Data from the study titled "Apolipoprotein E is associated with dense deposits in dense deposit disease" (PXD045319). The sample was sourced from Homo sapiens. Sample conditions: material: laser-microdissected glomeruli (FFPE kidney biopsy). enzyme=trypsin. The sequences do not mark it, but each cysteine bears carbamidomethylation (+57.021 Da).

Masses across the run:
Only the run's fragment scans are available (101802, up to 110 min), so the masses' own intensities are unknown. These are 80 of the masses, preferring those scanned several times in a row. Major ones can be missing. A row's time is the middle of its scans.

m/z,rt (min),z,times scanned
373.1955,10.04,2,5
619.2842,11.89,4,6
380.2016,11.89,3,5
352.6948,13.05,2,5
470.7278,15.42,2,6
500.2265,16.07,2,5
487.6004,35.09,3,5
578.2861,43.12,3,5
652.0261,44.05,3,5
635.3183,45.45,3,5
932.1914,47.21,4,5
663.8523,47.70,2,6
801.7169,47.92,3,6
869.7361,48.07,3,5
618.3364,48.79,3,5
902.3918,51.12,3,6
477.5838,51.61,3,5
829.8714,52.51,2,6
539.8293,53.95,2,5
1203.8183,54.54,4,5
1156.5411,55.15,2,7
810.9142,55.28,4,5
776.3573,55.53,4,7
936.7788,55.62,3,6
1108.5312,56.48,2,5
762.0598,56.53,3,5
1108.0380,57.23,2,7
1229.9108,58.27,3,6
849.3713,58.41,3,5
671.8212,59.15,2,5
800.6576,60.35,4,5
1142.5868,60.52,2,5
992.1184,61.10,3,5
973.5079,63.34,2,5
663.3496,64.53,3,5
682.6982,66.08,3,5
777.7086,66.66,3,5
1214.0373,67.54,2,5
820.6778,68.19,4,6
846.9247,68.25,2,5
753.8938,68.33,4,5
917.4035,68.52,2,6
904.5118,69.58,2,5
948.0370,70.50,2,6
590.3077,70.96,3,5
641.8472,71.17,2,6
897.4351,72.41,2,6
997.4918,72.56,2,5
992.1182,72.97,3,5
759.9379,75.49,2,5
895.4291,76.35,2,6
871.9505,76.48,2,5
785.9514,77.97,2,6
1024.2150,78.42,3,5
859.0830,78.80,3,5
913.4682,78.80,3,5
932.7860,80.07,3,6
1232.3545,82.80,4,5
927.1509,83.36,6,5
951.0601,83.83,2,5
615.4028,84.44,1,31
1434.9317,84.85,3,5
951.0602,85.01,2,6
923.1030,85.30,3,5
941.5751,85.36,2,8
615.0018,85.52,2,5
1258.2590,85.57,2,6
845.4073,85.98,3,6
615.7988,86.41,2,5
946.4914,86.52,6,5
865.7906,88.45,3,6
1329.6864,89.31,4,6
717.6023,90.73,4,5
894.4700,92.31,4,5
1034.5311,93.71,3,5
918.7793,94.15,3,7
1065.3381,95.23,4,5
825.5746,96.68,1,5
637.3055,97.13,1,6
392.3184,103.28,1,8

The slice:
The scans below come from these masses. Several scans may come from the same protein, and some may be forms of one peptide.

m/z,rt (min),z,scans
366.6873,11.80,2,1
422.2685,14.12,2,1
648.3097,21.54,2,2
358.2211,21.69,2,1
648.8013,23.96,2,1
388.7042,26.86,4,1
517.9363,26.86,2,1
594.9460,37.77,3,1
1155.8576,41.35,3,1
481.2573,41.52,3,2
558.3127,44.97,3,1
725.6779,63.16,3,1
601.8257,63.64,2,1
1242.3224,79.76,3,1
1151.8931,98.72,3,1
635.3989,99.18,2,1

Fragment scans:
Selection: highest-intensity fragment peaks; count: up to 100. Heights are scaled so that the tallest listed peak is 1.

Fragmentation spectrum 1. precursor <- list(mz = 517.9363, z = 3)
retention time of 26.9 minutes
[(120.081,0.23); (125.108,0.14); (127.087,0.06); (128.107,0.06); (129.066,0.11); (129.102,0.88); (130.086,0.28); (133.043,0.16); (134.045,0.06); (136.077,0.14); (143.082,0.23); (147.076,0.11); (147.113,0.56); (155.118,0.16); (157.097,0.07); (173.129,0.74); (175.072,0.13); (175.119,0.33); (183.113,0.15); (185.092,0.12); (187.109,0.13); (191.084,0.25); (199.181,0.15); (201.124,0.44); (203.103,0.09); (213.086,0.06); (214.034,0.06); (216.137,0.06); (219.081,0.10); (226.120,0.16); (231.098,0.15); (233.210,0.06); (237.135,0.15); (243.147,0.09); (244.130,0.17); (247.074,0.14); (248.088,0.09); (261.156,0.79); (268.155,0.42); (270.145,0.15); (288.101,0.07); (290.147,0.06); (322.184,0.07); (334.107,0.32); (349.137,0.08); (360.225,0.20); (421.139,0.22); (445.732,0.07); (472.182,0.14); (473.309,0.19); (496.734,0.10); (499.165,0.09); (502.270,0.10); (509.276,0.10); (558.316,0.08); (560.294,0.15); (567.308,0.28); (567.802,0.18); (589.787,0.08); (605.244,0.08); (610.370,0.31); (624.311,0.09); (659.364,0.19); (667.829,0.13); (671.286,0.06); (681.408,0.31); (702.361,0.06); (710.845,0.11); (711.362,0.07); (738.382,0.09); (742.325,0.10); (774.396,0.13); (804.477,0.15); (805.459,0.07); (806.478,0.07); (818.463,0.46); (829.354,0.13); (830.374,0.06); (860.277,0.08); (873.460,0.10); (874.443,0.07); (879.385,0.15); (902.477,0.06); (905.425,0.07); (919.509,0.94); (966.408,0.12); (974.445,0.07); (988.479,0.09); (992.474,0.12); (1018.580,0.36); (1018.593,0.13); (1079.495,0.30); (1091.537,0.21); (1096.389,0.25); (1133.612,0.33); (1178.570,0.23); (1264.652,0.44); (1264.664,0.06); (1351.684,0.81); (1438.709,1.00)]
Likeliest peptide: LSSMDVTHAHLVNK
Certainty: 0.99
Source protein: Glycine N-acyltransferase (GLYAT, Q6IB77)
Identified fragments: 129.102 = y1-H2O, 130.086 = y1-NH3, 147.076 = int SS-CO, 147.113 = y1, 173.129 = a2, 175.072 = int SS, 183.113 = b2-H2O, 191.084 = int SM-CO, 201.124 = b2, 219.081 = int SM, 243.147 = y2-H2O, 244.130 = y2-NH3, 247.074 = int MD, 261.156 = y2, 270.145 = b3-H2O, 334.107 = int SMD, 360.225 = y3, 421.139 = int SSMD, 473.309 = y4, 567.308 = y10²⁺, 610.370 = y5, 624.311 = y11-NH3²⁺, 667.829 = y12-NH3²⁺, 681.408 = y6, 818.463 = y7, 902.477 = y8-NH3, 919.509 = y8, 1018.580 = y9, 1079.495 = b10, 1133.612 = y10, 1264.652 = y11, 1351.684 = y12, 1438.709 = y13

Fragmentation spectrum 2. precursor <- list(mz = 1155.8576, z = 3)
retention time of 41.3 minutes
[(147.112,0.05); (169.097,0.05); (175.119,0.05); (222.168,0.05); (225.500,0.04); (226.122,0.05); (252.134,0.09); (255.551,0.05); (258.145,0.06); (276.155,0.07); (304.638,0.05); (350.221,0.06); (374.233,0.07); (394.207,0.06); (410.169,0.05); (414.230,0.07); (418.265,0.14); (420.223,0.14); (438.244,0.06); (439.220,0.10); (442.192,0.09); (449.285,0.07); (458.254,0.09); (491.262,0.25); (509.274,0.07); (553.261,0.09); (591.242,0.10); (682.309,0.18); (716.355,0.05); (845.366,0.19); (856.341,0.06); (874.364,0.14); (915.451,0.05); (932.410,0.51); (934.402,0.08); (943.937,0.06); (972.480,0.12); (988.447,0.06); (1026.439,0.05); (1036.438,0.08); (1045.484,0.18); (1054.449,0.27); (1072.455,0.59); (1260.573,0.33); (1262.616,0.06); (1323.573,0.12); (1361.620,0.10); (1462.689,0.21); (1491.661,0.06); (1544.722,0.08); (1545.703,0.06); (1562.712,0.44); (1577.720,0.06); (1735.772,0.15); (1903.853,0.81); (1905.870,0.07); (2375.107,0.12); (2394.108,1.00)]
Likeliest peptide: GPASDYGPEPTPPGPAAPAGTDTTSQLSYENYEK
Certainty: 0.99
Source protein: Kin of IRRE-like protein 1 (KIRREL1, Q96J84)
Identified fragments: 147.112 = y1, 169.097 = int PA, 226.122 = b3, 252.134 = int PPG, 258.145 = y2-H2O, 276.155 = y2, 394.207 = int PGPAA, 410.169 = b5-H2O, 420.223 = int PPGPA, 439.220 = y3, 442.192 = int PAGTD, 491.262 = int PPGPAA, 553.261 = y4, 591.242 = b6, 682.309 = y5, 845.366 = y6, 856.341 = b9-H2O, 874.364 = b9, 932.410 = y7, 1045.484 = y8, 1054.449 = b11-H2O, 1072.455 = b11, 1260.573 = y10, 1323.573 = b14, 1361.620 = y11, 1462.689 = y12, 1491.661 = b16, 1544.722 = b17-H2O, 1562.712 = b17, 1577.720 = y13, 1735.772 = y15, 1903.853 = y17, 2394.108 = y23

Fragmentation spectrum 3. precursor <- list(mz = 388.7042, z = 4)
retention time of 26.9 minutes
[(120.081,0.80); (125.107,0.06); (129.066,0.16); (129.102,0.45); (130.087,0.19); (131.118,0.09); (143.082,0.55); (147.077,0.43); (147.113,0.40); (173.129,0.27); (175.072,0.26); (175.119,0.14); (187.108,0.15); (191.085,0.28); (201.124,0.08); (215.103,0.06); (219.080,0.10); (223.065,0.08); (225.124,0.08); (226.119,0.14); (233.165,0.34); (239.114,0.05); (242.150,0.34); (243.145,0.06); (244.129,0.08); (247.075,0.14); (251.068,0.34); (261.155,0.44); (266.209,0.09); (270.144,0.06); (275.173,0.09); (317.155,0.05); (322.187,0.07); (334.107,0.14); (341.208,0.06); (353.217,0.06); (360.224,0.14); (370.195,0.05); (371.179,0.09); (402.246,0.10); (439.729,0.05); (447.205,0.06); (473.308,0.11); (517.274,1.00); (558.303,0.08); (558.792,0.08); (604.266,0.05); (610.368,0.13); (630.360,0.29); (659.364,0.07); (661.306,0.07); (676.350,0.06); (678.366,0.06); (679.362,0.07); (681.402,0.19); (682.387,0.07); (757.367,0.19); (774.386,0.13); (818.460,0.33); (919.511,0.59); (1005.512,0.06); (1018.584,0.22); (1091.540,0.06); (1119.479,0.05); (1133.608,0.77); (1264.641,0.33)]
Same neutral mass as scan 1, at another charge and at about the same time. Shared peaks include scan 1's y4, y5, y6, y7, y8, y9, y10 and y11.
Likeliest peptide: LSSMDVTHAHLVNK
Certainty: 0.99
Source protein: Glycine N-acyltransferase (GLYAT, Q6IB77)
Identified fragments: 129.102 = y1-H2O, 130.087 = y1-NH3, 147.113 = y1, 173.129 = a2, 201.124 = b2, 243.145 = y2-H2O, 244.129 = y2-NH3, 261.155 = y2, 270.144 = b3-H2O, 322.187 = int AHL, 334.107 = int SMD, 341.208 = y6²⁺, 360.224 = y3, 473.308 = y4, 558.303 = y10-H2O²⁺, 558.792 = y10-NH3²⁺, 610.368 = y5, 676.350 = y12²⁺, 681.402 = y6, 818.460 = y7, 919.511 = y8, 1018.584 = y9, 1133.608 = y10, 1264.641 = y11

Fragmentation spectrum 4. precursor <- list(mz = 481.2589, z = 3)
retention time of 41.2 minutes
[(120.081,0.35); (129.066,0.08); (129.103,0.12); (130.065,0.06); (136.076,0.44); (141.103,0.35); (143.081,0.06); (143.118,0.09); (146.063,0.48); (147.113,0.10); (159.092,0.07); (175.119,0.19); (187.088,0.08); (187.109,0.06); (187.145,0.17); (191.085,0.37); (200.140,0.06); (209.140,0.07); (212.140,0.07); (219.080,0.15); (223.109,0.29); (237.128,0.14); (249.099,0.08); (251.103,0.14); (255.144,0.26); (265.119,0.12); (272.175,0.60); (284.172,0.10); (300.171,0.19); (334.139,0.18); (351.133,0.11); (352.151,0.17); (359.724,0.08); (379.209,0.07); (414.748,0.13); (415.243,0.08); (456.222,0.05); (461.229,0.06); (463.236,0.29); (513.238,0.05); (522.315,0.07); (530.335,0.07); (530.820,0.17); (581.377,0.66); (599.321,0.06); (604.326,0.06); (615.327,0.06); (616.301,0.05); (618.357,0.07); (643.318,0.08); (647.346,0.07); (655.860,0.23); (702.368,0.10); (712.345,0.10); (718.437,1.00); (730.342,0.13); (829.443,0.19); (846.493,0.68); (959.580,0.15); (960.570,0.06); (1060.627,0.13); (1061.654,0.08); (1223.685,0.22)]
Likeliest peptide: MSYTLQHVPIPR
Certainty: 0.99
Source protein: Glycine N-acyltransferase (GLYAT, Q6IB77)
Identified fragments: 136.076 = imm Y, 175.119 = y1, 191.085 = a2, 219.080 = b2, 223.109 = int SY-CO, 251.103 = int SY, 255.144 = y2-NH3, 265.119 = int YT, 272.175 = y2, 334.139 = int SYT-H2O, 352.151 = int SYT, 359.724 = y6²⁺, 379.209 = int LQH, 415.243 = y7-NH3²⁺, 530.820 = y9²⁺, 581.377 = y5, 647.346 = y11-NH3²⁺, 655.860 = y11²⁺, 718.437 = y6, 846.493 = y7, 959.580 = y8, 1060.627 = y9, 1223.685 = y10

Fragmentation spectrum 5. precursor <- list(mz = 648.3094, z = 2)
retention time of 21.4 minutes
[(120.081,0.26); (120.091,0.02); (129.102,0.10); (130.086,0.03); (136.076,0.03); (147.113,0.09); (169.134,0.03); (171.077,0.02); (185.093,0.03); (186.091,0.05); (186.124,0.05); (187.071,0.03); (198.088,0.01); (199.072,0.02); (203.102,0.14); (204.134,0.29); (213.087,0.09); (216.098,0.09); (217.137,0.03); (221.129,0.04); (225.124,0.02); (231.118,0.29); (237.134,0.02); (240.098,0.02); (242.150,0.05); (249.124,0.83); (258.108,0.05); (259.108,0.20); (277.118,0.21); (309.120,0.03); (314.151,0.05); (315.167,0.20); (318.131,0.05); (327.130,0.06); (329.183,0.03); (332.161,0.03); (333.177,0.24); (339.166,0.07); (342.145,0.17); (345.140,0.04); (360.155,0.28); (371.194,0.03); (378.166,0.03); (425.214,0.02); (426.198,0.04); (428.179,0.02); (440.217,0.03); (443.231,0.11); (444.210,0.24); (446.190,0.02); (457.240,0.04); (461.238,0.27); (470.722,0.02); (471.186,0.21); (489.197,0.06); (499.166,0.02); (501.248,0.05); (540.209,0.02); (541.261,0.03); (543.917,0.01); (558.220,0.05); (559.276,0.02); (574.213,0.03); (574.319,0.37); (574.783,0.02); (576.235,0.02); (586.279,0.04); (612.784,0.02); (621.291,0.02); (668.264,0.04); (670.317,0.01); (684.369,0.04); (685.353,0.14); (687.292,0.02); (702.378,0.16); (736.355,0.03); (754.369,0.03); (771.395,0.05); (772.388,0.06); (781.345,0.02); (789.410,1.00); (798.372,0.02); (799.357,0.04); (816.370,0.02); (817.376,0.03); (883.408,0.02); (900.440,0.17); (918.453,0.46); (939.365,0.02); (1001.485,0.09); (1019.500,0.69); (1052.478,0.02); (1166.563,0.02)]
Likeliest peptide: EFTESQLQEGK
Certainty: 0.99
Source protein: Transgelin (TAGLN, Q01995)
Identified fragments: 120.081 = imm F, 129.102 = y1-H2O, 130.086 = y1-NH3, 147.113 = y1, 186.124 = y2-H2O, 187.071 = int EG, 198.088 = int SQ-H2O, 204.134 = y2, 216.098 = int SQ, 240.098 = int QE-H2O, 242.150 = int QL, 249.124 = a2, 258.108 = int QE, 259.108 = b2-H2O, 277.118 = b2, 315.167 = y3-H2O, 318.131 = int TES, 327.130 = int ESQ-H2O, 329.183 = int SQL, 333.177 = y3, 345.140 = int ESQ, 360.155 = b3-H2O, 371.194 = int LQE, 378.166 = b3, 444.210 = y4-NH3, 446.190 = int TESQ, 457.240 = int SQLQ, 461.238 = y4, 489.197 = b4-H2O, 501.248 = y9-H2O²⁺, 574.319 = y5, 574.783 = y10-H2O²⁺, 576.235 = b5-H2O, 684.369 = y6-H2O, 685.353 = y6-NH3, 702.378 = y6, 771.395 = y7-H2O, 772.388 = y7-NH3, 789.410 = y7, 817.376 = b7-H2O, 900.440 = y8-H2O, 918.453 = y8, 1001.485 = y9-H2O, 1019.500 = y9, 1166.563 = y10

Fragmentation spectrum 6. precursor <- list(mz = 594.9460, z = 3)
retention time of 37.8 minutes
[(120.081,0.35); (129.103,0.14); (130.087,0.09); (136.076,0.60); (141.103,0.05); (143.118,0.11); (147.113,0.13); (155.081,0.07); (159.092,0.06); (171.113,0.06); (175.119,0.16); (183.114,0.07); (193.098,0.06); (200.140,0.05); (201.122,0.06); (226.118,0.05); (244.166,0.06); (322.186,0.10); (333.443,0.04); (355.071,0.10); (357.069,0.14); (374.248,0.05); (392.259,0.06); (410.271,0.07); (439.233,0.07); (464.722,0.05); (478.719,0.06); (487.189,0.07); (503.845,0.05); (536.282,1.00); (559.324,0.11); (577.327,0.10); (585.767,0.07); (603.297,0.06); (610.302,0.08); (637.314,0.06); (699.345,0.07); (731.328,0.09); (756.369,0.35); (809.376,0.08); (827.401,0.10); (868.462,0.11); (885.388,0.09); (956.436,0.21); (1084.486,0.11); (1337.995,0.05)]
Likeliest peptide: FN[Deamidated]SHPFPGAAGYPTYR
Certainty: 0.95
Source protein: Kin of IRRE-like protein 1 (KIRREL1, Q96J84)
Identified fragments: 120.081 = imm F, 136.076 = imm Y, 155.081 = int PG, 175.119 = y1, 226.118 = int PGA, 439.233 = y3, 478.719 = b9²⁺, 487.189 = b4, 536.282 = y4, 699.345 = y5, 731.328 = b6, 756.369 = y6, 809.376 = y15-H2O²⁺, 827.401 = y7, 885.388 = b8, 956.436 = b9, 1084.486 = b11

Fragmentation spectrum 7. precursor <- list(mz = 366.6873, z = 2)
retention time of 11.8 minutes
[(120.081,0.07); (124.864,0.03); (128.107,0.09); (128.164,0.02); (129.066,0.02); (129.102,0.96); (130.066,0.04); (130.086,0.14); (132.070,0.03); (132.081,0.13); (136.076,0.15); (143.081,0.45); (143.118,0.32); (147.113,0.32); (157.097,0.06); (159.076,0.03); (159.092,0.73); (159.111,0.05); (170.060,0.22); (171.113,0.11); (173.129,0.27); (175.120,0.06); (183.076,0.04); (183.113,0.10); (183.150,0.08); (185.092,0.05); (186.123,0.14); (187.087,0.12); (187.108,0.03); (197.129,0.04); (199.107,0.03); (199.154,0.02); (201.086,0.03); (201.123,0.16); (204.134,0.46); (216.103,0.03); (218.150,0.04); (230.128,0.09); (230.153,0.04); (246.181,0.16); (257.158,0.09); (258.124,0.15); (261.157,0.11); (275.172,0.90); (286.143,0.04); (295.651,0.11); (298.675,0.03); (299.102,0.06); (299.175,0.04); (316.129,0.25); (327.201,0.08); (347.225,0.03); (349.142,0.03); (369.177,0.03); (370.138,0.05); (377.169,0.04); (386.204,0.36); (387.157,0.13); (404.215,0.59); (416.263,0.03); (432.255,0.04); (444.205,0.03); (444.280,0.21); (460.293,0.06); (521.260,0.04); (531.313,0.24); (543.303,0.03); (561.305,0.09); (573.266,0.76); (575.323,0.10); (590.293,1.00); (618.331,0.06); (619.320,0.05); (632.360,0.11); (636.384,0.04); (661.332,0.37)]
Likeliest peptide: AAWEAGK
Certainty: 0.99
Source protein: Acetyl-CoA acetyltransferase, mitochondrial (ACAT1, P24752)
Identified fragments: 129.066 = int AG, 129.102 = y1-H2O, 130.086 = y1-NH3, 143.081 = b2, 147.113 = y1, 159.092 = imm W, 183.076 = int EA-H2O, 186.123 = y2-H2O, 187.108 = y2-NH3, 201.086 = int EA, 204.134 = y2, 230.128 = int AW-CO, 258.124 = int AW, 275.172 = y3, 295.651 = y5²⁺, 316.129 = int WE, 386.204 = y4-H2O, 404.215 = y4, 573.266 = y5-NH3, 590.293 = y5, 661.332 = y6

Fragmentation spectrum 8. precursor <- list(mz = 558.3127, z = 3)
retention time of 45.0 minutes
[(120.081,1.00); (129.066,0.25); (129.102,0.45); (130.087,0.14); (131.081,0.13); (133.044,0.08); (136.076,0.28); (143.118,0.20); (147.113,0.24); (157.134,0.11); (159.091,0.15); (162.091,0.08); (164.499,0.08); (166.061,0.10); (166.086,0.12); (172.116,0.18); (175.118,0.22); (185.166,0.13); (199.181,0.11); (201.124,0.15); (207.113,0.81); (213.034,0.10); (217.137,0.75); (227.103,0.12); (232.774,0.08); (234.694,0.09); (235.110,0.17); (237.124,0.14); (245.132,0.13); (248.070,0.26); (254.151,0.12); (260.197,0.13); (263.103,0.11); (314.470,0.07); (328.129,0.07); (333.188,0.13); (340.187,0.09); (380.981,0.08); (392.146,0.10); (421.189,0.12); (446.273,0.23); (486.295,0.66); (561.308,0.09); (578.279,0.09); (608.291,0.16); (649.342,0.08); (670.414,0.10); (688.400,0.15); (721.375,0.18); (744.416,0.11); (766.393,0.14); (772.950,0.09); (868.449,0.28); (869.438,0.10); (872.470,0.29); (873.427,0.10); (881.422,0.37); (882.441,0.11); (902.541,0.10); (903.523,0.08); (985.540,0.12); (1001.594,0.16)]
Likeliest peptide: GAGTNEK[Methyl]VLTEIIASR
Certainty: 0.30
Close rivals: GAGTNE[Methyl]KVLTEIIASR (0.10)
The doubt is over which residue is modified.
Source protein: Annexin A5 (ANXA5, P08758), if the peptide is right
Identified fragments, taking the likeliest candidate: 129.066 = b2, 175.118 = y1, 333.188 = y3, 446.273 = y4, 688.400 = y6, 744.416 = y13²⁺, 772.950 = y14²⁺, 902.541 = y8, 985.540 = b10, 1001.594 = y9

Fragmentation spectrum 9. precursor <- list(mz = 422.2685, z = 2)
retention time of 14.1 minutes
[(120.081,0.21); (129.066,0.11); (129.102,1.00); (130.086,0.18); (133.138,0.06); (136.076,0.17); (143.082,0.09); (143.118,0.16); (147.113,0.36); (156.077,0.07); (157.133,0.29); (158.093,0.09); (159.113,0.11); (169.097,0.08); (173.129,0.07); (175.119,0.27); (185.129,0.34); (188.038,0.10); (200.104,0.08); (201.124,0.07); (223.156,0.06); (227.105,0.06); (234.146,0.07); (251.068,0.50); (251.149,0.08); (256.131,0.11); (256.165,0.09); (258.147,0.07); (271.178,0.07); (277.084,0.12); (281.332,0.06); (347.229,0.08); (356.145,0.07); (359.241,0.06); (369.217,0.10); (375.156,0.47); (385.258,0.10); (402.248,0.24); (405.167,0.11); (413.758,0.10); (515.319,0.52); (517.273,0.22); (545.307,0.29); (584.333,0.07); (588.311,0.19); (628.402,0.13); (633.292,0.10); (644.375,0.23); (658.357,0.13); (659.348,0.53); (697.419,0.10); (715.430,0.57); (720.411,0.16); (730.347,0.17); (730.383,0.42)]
Likeliest peptide: KSLPASLK
Certainty: 0.99
Source protein: Glycine N-acyltransferase (GLYAT, Q6IB77)
Identified fragments: 129.102 = y1-H2O, 130.086 = y1-NH3, 147.113 = y1, 201.124 = y4-NH3²⁺, 256.131 = int PAS, 347.229 = y3, 413.758 = p-NH3²⁺, 515.319 = y5, 584.333 = b6, 628.402 = y6, 697.419 = b7, 715.430 = y7

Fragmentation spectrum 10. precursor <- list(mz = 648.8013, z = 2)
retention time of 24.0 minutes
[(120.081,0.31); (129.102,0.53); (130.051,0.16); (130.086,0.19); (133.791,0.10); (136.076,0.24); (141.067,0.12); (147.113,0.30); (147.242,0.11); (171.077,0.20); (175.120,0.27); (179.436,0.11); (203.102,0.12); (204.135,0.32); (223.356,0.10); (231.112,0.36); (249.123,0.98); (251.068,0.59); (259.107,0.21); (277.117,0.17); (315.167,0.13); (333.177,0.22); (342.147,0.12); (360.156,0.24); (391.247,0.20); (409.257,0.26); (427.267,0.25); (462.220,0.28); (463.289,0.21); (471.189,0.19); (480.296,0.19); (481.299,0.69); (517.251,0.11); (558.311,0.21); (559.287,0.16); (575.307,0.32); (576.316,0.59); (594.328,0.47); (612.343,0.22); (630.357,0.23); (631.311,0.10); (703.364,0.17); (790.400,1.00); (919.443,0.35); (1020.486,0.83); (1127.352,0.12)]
Against scan 5, the neutral mass is about 0.98 Da heavier. The peaks in common include scan 5's b2, y1, y2 and y3. Moved by the same mass: scan 5's y4 to 462.220, y5 to 575.307, y6 to 703.364, y7 to 790.400, y8 to 919.443.
Likeliest peptide: EFTESQLQ[Deamidated]EGK
Certainty: 0.99
Source protein: Transgelin (TAGLN, Q01995)
Identified fragments: 120.081 = imm F, 129.102 = y1-H2O, 130.086 = y1-NH3, 147.113 = y1, 204.135 = y2, 249.123 = a2, 259.107 = b2-H2O, 277.117 = b2, 315.167 = y3-H2O, 333.177 = y3, 360.156 = b3-H2O, 462.220 = y4, 575.307 = y5, 703.364 = y6, 790.400 = y7, 919.443 = y8, 1020.486 = y9

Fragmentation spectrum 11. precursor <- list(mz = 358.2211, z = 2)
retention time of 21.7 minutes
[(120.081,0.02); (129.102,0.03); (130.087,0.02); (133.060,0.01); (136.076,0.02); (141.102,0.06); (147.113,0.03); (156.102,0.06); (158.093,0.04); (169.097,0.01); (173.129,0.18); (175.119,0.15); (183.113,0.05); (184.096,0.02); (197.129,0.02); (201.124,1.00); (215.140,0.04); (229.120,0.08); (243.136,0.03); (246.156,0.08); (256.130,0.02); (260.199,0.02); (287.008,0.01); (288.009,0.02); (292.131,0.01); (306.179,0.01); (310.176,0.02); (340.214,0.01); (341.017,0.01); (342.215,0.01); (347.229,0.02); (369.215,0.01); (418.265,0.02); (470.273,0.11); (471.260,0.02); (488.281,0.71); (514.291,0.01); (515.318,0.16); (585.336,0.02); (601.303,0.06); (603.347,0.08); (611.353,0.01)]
Compared with scan 9, this peptide measures about 128.09 Da lighter. Shared peaks include that scan's y1, y3 and y5.
Likeliest peptide: SLPASLK
Certainty: 0.98
Source protein: Glycine N-acyltransferase (GLYAT, Q6IB77)
Identified fragments: 129.102 = y1-H2O, 130.087 = y1-NH3, 141.102 = int PA-CO, 147.113 = y1, 169.097 = int PA, 173.129 = a2, 183.113 = b2-H2O, 201.124 = b2, 256.130 = int PAS, 260.199 = y2, 347.229 = y3, 369.215 = b4, 418.265 = y4, 515.318 = y5

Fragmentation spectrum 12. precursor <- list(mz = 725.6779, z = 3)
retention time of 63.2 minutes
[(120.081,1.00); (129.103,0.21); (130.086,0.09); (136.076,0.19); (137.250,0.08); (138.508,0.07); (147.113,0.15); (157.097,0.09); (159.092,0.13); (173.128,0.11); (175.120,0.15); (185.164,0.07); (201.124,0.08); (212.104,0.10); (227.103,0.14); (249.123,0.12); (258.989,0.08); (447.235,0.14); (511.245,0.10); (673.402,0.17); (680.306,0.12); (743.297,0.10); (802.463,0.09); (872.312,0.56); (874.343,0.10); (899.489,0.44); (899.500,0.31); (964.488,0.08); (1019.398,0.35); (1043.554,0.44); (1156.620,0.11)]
Likeliest peptide: DPQNCQEFLGSPELINWK
Certainty: 0.90
Source protein: Glycine N-acyltransferase (GLYAT, Q6IB77)
Identified fragments: 120.081 = imm F, 129.103 = y1-H2O, 130.086 = y1-NH3, 147.113 = y1, 159.092 = imm W, 227.103 = int PE, 447.235 = y3, 673.402 = y5, 872.312 = b7, 899.500 = y7, 1019.398 = b8, 1043.554 = y9, 1156.620 = y10

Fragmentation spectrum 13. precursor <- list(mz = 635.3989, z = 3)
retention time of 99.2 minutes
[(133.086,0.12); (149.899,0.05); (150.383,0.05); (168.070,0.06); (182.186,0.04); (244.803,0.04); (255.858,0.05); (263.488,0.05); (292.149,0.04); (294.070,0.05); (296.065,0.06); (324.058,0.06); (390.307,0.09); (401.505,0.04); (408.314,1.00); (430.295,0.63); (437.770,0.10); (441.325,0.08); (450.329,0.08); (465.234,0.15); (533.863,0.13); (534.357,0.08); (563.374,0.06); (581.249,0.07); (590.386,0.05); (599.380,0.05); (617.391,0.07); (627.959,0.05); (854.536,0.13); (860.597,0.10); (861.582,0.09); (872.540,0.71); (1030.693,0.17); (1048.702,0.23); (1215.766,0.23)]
Likeliest peptide: no reliable match

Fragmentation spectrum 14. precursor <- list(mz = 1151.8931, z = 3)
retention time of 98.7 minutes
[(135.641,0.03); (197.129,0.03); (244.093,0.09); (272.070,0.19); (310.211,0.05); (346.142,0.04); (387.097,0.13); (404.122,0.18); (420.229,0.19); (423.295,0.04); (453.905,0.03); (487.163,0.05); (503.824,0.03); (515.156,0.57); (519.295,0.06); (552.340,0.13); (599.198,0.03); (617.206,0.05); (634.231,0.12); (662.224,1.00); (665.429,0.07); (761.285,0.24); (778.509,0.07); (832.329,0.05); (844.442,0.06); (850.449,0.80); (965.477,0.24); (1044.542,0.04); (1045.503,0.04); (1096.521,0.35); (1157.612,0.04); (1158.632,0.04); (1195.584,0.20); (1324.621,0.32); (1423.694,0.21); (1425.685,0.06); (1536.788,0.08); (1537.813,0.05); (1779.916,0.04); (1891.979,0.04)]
Likeliest peptide: [Gln->pyro-Glu]-QCDQFVAEYEPVLIEILVEVMDPSFVCLK
Certainty: 0.99
Source protein: Prosaposin (PSAP, P07602)
Identified fragments: 197.129 = int PV, 244.093 = int DQ, 272.070 = b2, 310.211 = int PVL, 346.142 = int VMD, 387.097 = b3, 404.122 = int CDQ, 420.229 = y3, 423.295 = int PVLI, 487.163 = a4, 515.156 = b4, 519.295 = y4, 552.340 = int PVLIE, 634.231 = a5, 662.224 = b5, 761.285 = b6, 832.329 = b7, 850.449 = y7, 965.477 = y8, 1096.521 = y9, 1195.584 = y10, 1324.621 = y11, 1423.694 = y12, 1536.788 = y13, 1891.979 = y16

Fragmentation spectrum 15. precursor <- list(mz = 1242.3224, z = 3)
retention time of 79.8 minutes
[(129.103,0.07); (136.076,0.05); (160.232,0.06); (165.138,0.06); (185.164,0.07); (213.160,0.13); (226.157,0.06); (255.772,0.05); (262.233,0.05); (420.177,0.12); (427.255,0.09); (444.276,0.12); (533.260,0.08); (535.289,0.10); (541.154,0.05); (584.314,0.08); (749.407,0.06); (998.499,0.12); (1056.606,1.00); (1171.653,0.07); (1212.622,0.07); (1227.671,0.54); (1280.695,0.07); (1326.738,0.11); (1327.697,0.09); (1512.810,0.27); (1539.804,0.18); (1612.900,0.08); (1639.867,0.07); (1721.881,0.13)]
Likeliest peptide: IVVDPKPTTTDIGSDVTLTCVWVGNPPLTLTWTK
Certainty: 0.90
Source protein: Kin of IRRE-like protein 1 (KIRREL1, Q96J84)
Identified fragments: 129.103 = y1-H2O, 185.164 = a2, 213.160 = b2, 427.255 = b4, 535.289 = y4, 584.314 = b11²⁺, 749.407 = y6, 1056.606 = y9, 1227.671 = y11, 1280.695 = b12, 1326.738 = y12, 1512.810 = y13, 1539.804 = b15, 1721.881 = b17-H2O

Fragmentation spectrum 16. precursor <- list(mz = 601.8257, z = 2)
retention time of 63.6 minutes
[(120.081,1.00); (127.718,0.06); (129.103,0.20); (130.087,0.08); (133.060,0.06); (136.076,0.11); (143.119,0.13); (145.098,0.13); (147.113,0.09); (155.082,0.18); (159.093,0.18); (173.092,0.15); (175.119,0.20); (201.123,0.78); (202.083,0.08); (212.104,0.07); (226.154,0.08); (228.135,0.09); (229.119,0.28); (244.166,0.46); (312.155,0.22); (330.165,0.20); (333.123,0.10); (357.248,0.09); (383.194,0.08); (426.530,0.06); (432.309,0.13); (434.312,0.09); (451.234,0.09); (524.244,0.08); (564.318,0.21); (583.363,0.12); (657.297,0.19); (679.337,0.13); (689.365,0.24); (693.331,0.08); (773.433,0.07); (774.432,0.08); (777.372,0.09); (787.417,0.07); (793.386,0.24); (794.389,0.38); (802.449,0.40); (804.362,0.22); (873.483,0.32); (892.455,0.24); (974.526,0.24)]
Likeliest peptide: DLTALSNMLPK
Certainty: 0.99
Source protein: Aminopeptidase N (ANPEP, P15144)
Identified fragments: 129.103 = y1-H2O, 130.087 = y1-NH3, 147.113 = y1, 201.123 = a2, 226.154 = y2-H2O, 229.119 = b2, 244.166 = y2, 312.155 = b3-H2O, 330.165 = b3, 333.123 = int SNM, 357.248 = y3, 383.194 = b4-H2O, 689.365 = y6, 802.449 = y7, 873.483 = y8, 974.526 = y9

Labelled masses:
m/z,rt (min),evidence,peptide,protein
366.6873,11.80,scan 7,AAWEAGK,ACAT1
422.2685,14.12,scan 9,KSLPASLK,GLYAT
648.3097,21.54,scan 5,EFTESQLQEGK,TAGLN
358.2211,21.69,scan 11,SLPASLK,GLYAT
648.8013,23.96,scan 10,EFTESQLQ[Deamidated]EGK,TAGLN
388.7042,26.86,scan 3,LSSMDVTHAHLVNK,GLYAT
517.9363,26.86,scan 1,LSSMDVTHAHLVNK,GLYAT
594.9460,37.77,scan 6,FN[Deamidated]SHPFPGAAGYPTYR,KIRREL1
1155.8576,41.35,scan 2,GPASDYGPEPTPPGPAAPAGTDTTSQLSYENYEK,KIRREL1
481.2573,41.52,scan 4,MSYTLQHVPIPR,GLYAT
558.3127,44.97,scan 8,GAGTNEK[Methyl]VLTEIIASR (only a guess),"ANXA5, if the peptide is right"
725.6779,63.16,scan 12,DPQNCQEFLGSPELINWK,GLYAT
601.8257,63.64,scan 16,DLTALSNMLPK,ANPEP
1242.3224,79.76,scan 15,IVVDPKPTTTDIGSDVTLTCVWVGNPPLTLTWTK,KIRREL1
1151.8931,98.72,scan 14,[Gln->pyro-Glu]-QCDQFVAEYEPVLIEILVEVMDPSFVCLK,PSAP
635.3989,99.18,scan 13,unknown,-

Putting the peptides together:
- Scans 1, 3, 4, 9, 11 and 12: 5 peptides of Glycine N-acyltransferase (GLYAT, Q6IB77). These scans cover residues 20-27, 82-99, 170-183 and 275-286 of its 296 residues.
- Scans 2, 6 and 15: 3 peptides of Kin of IRRE-like protein 1 (KIRREL1, Q96J84). These scans cover residues 310-343 and 656-705 of its 757 residues.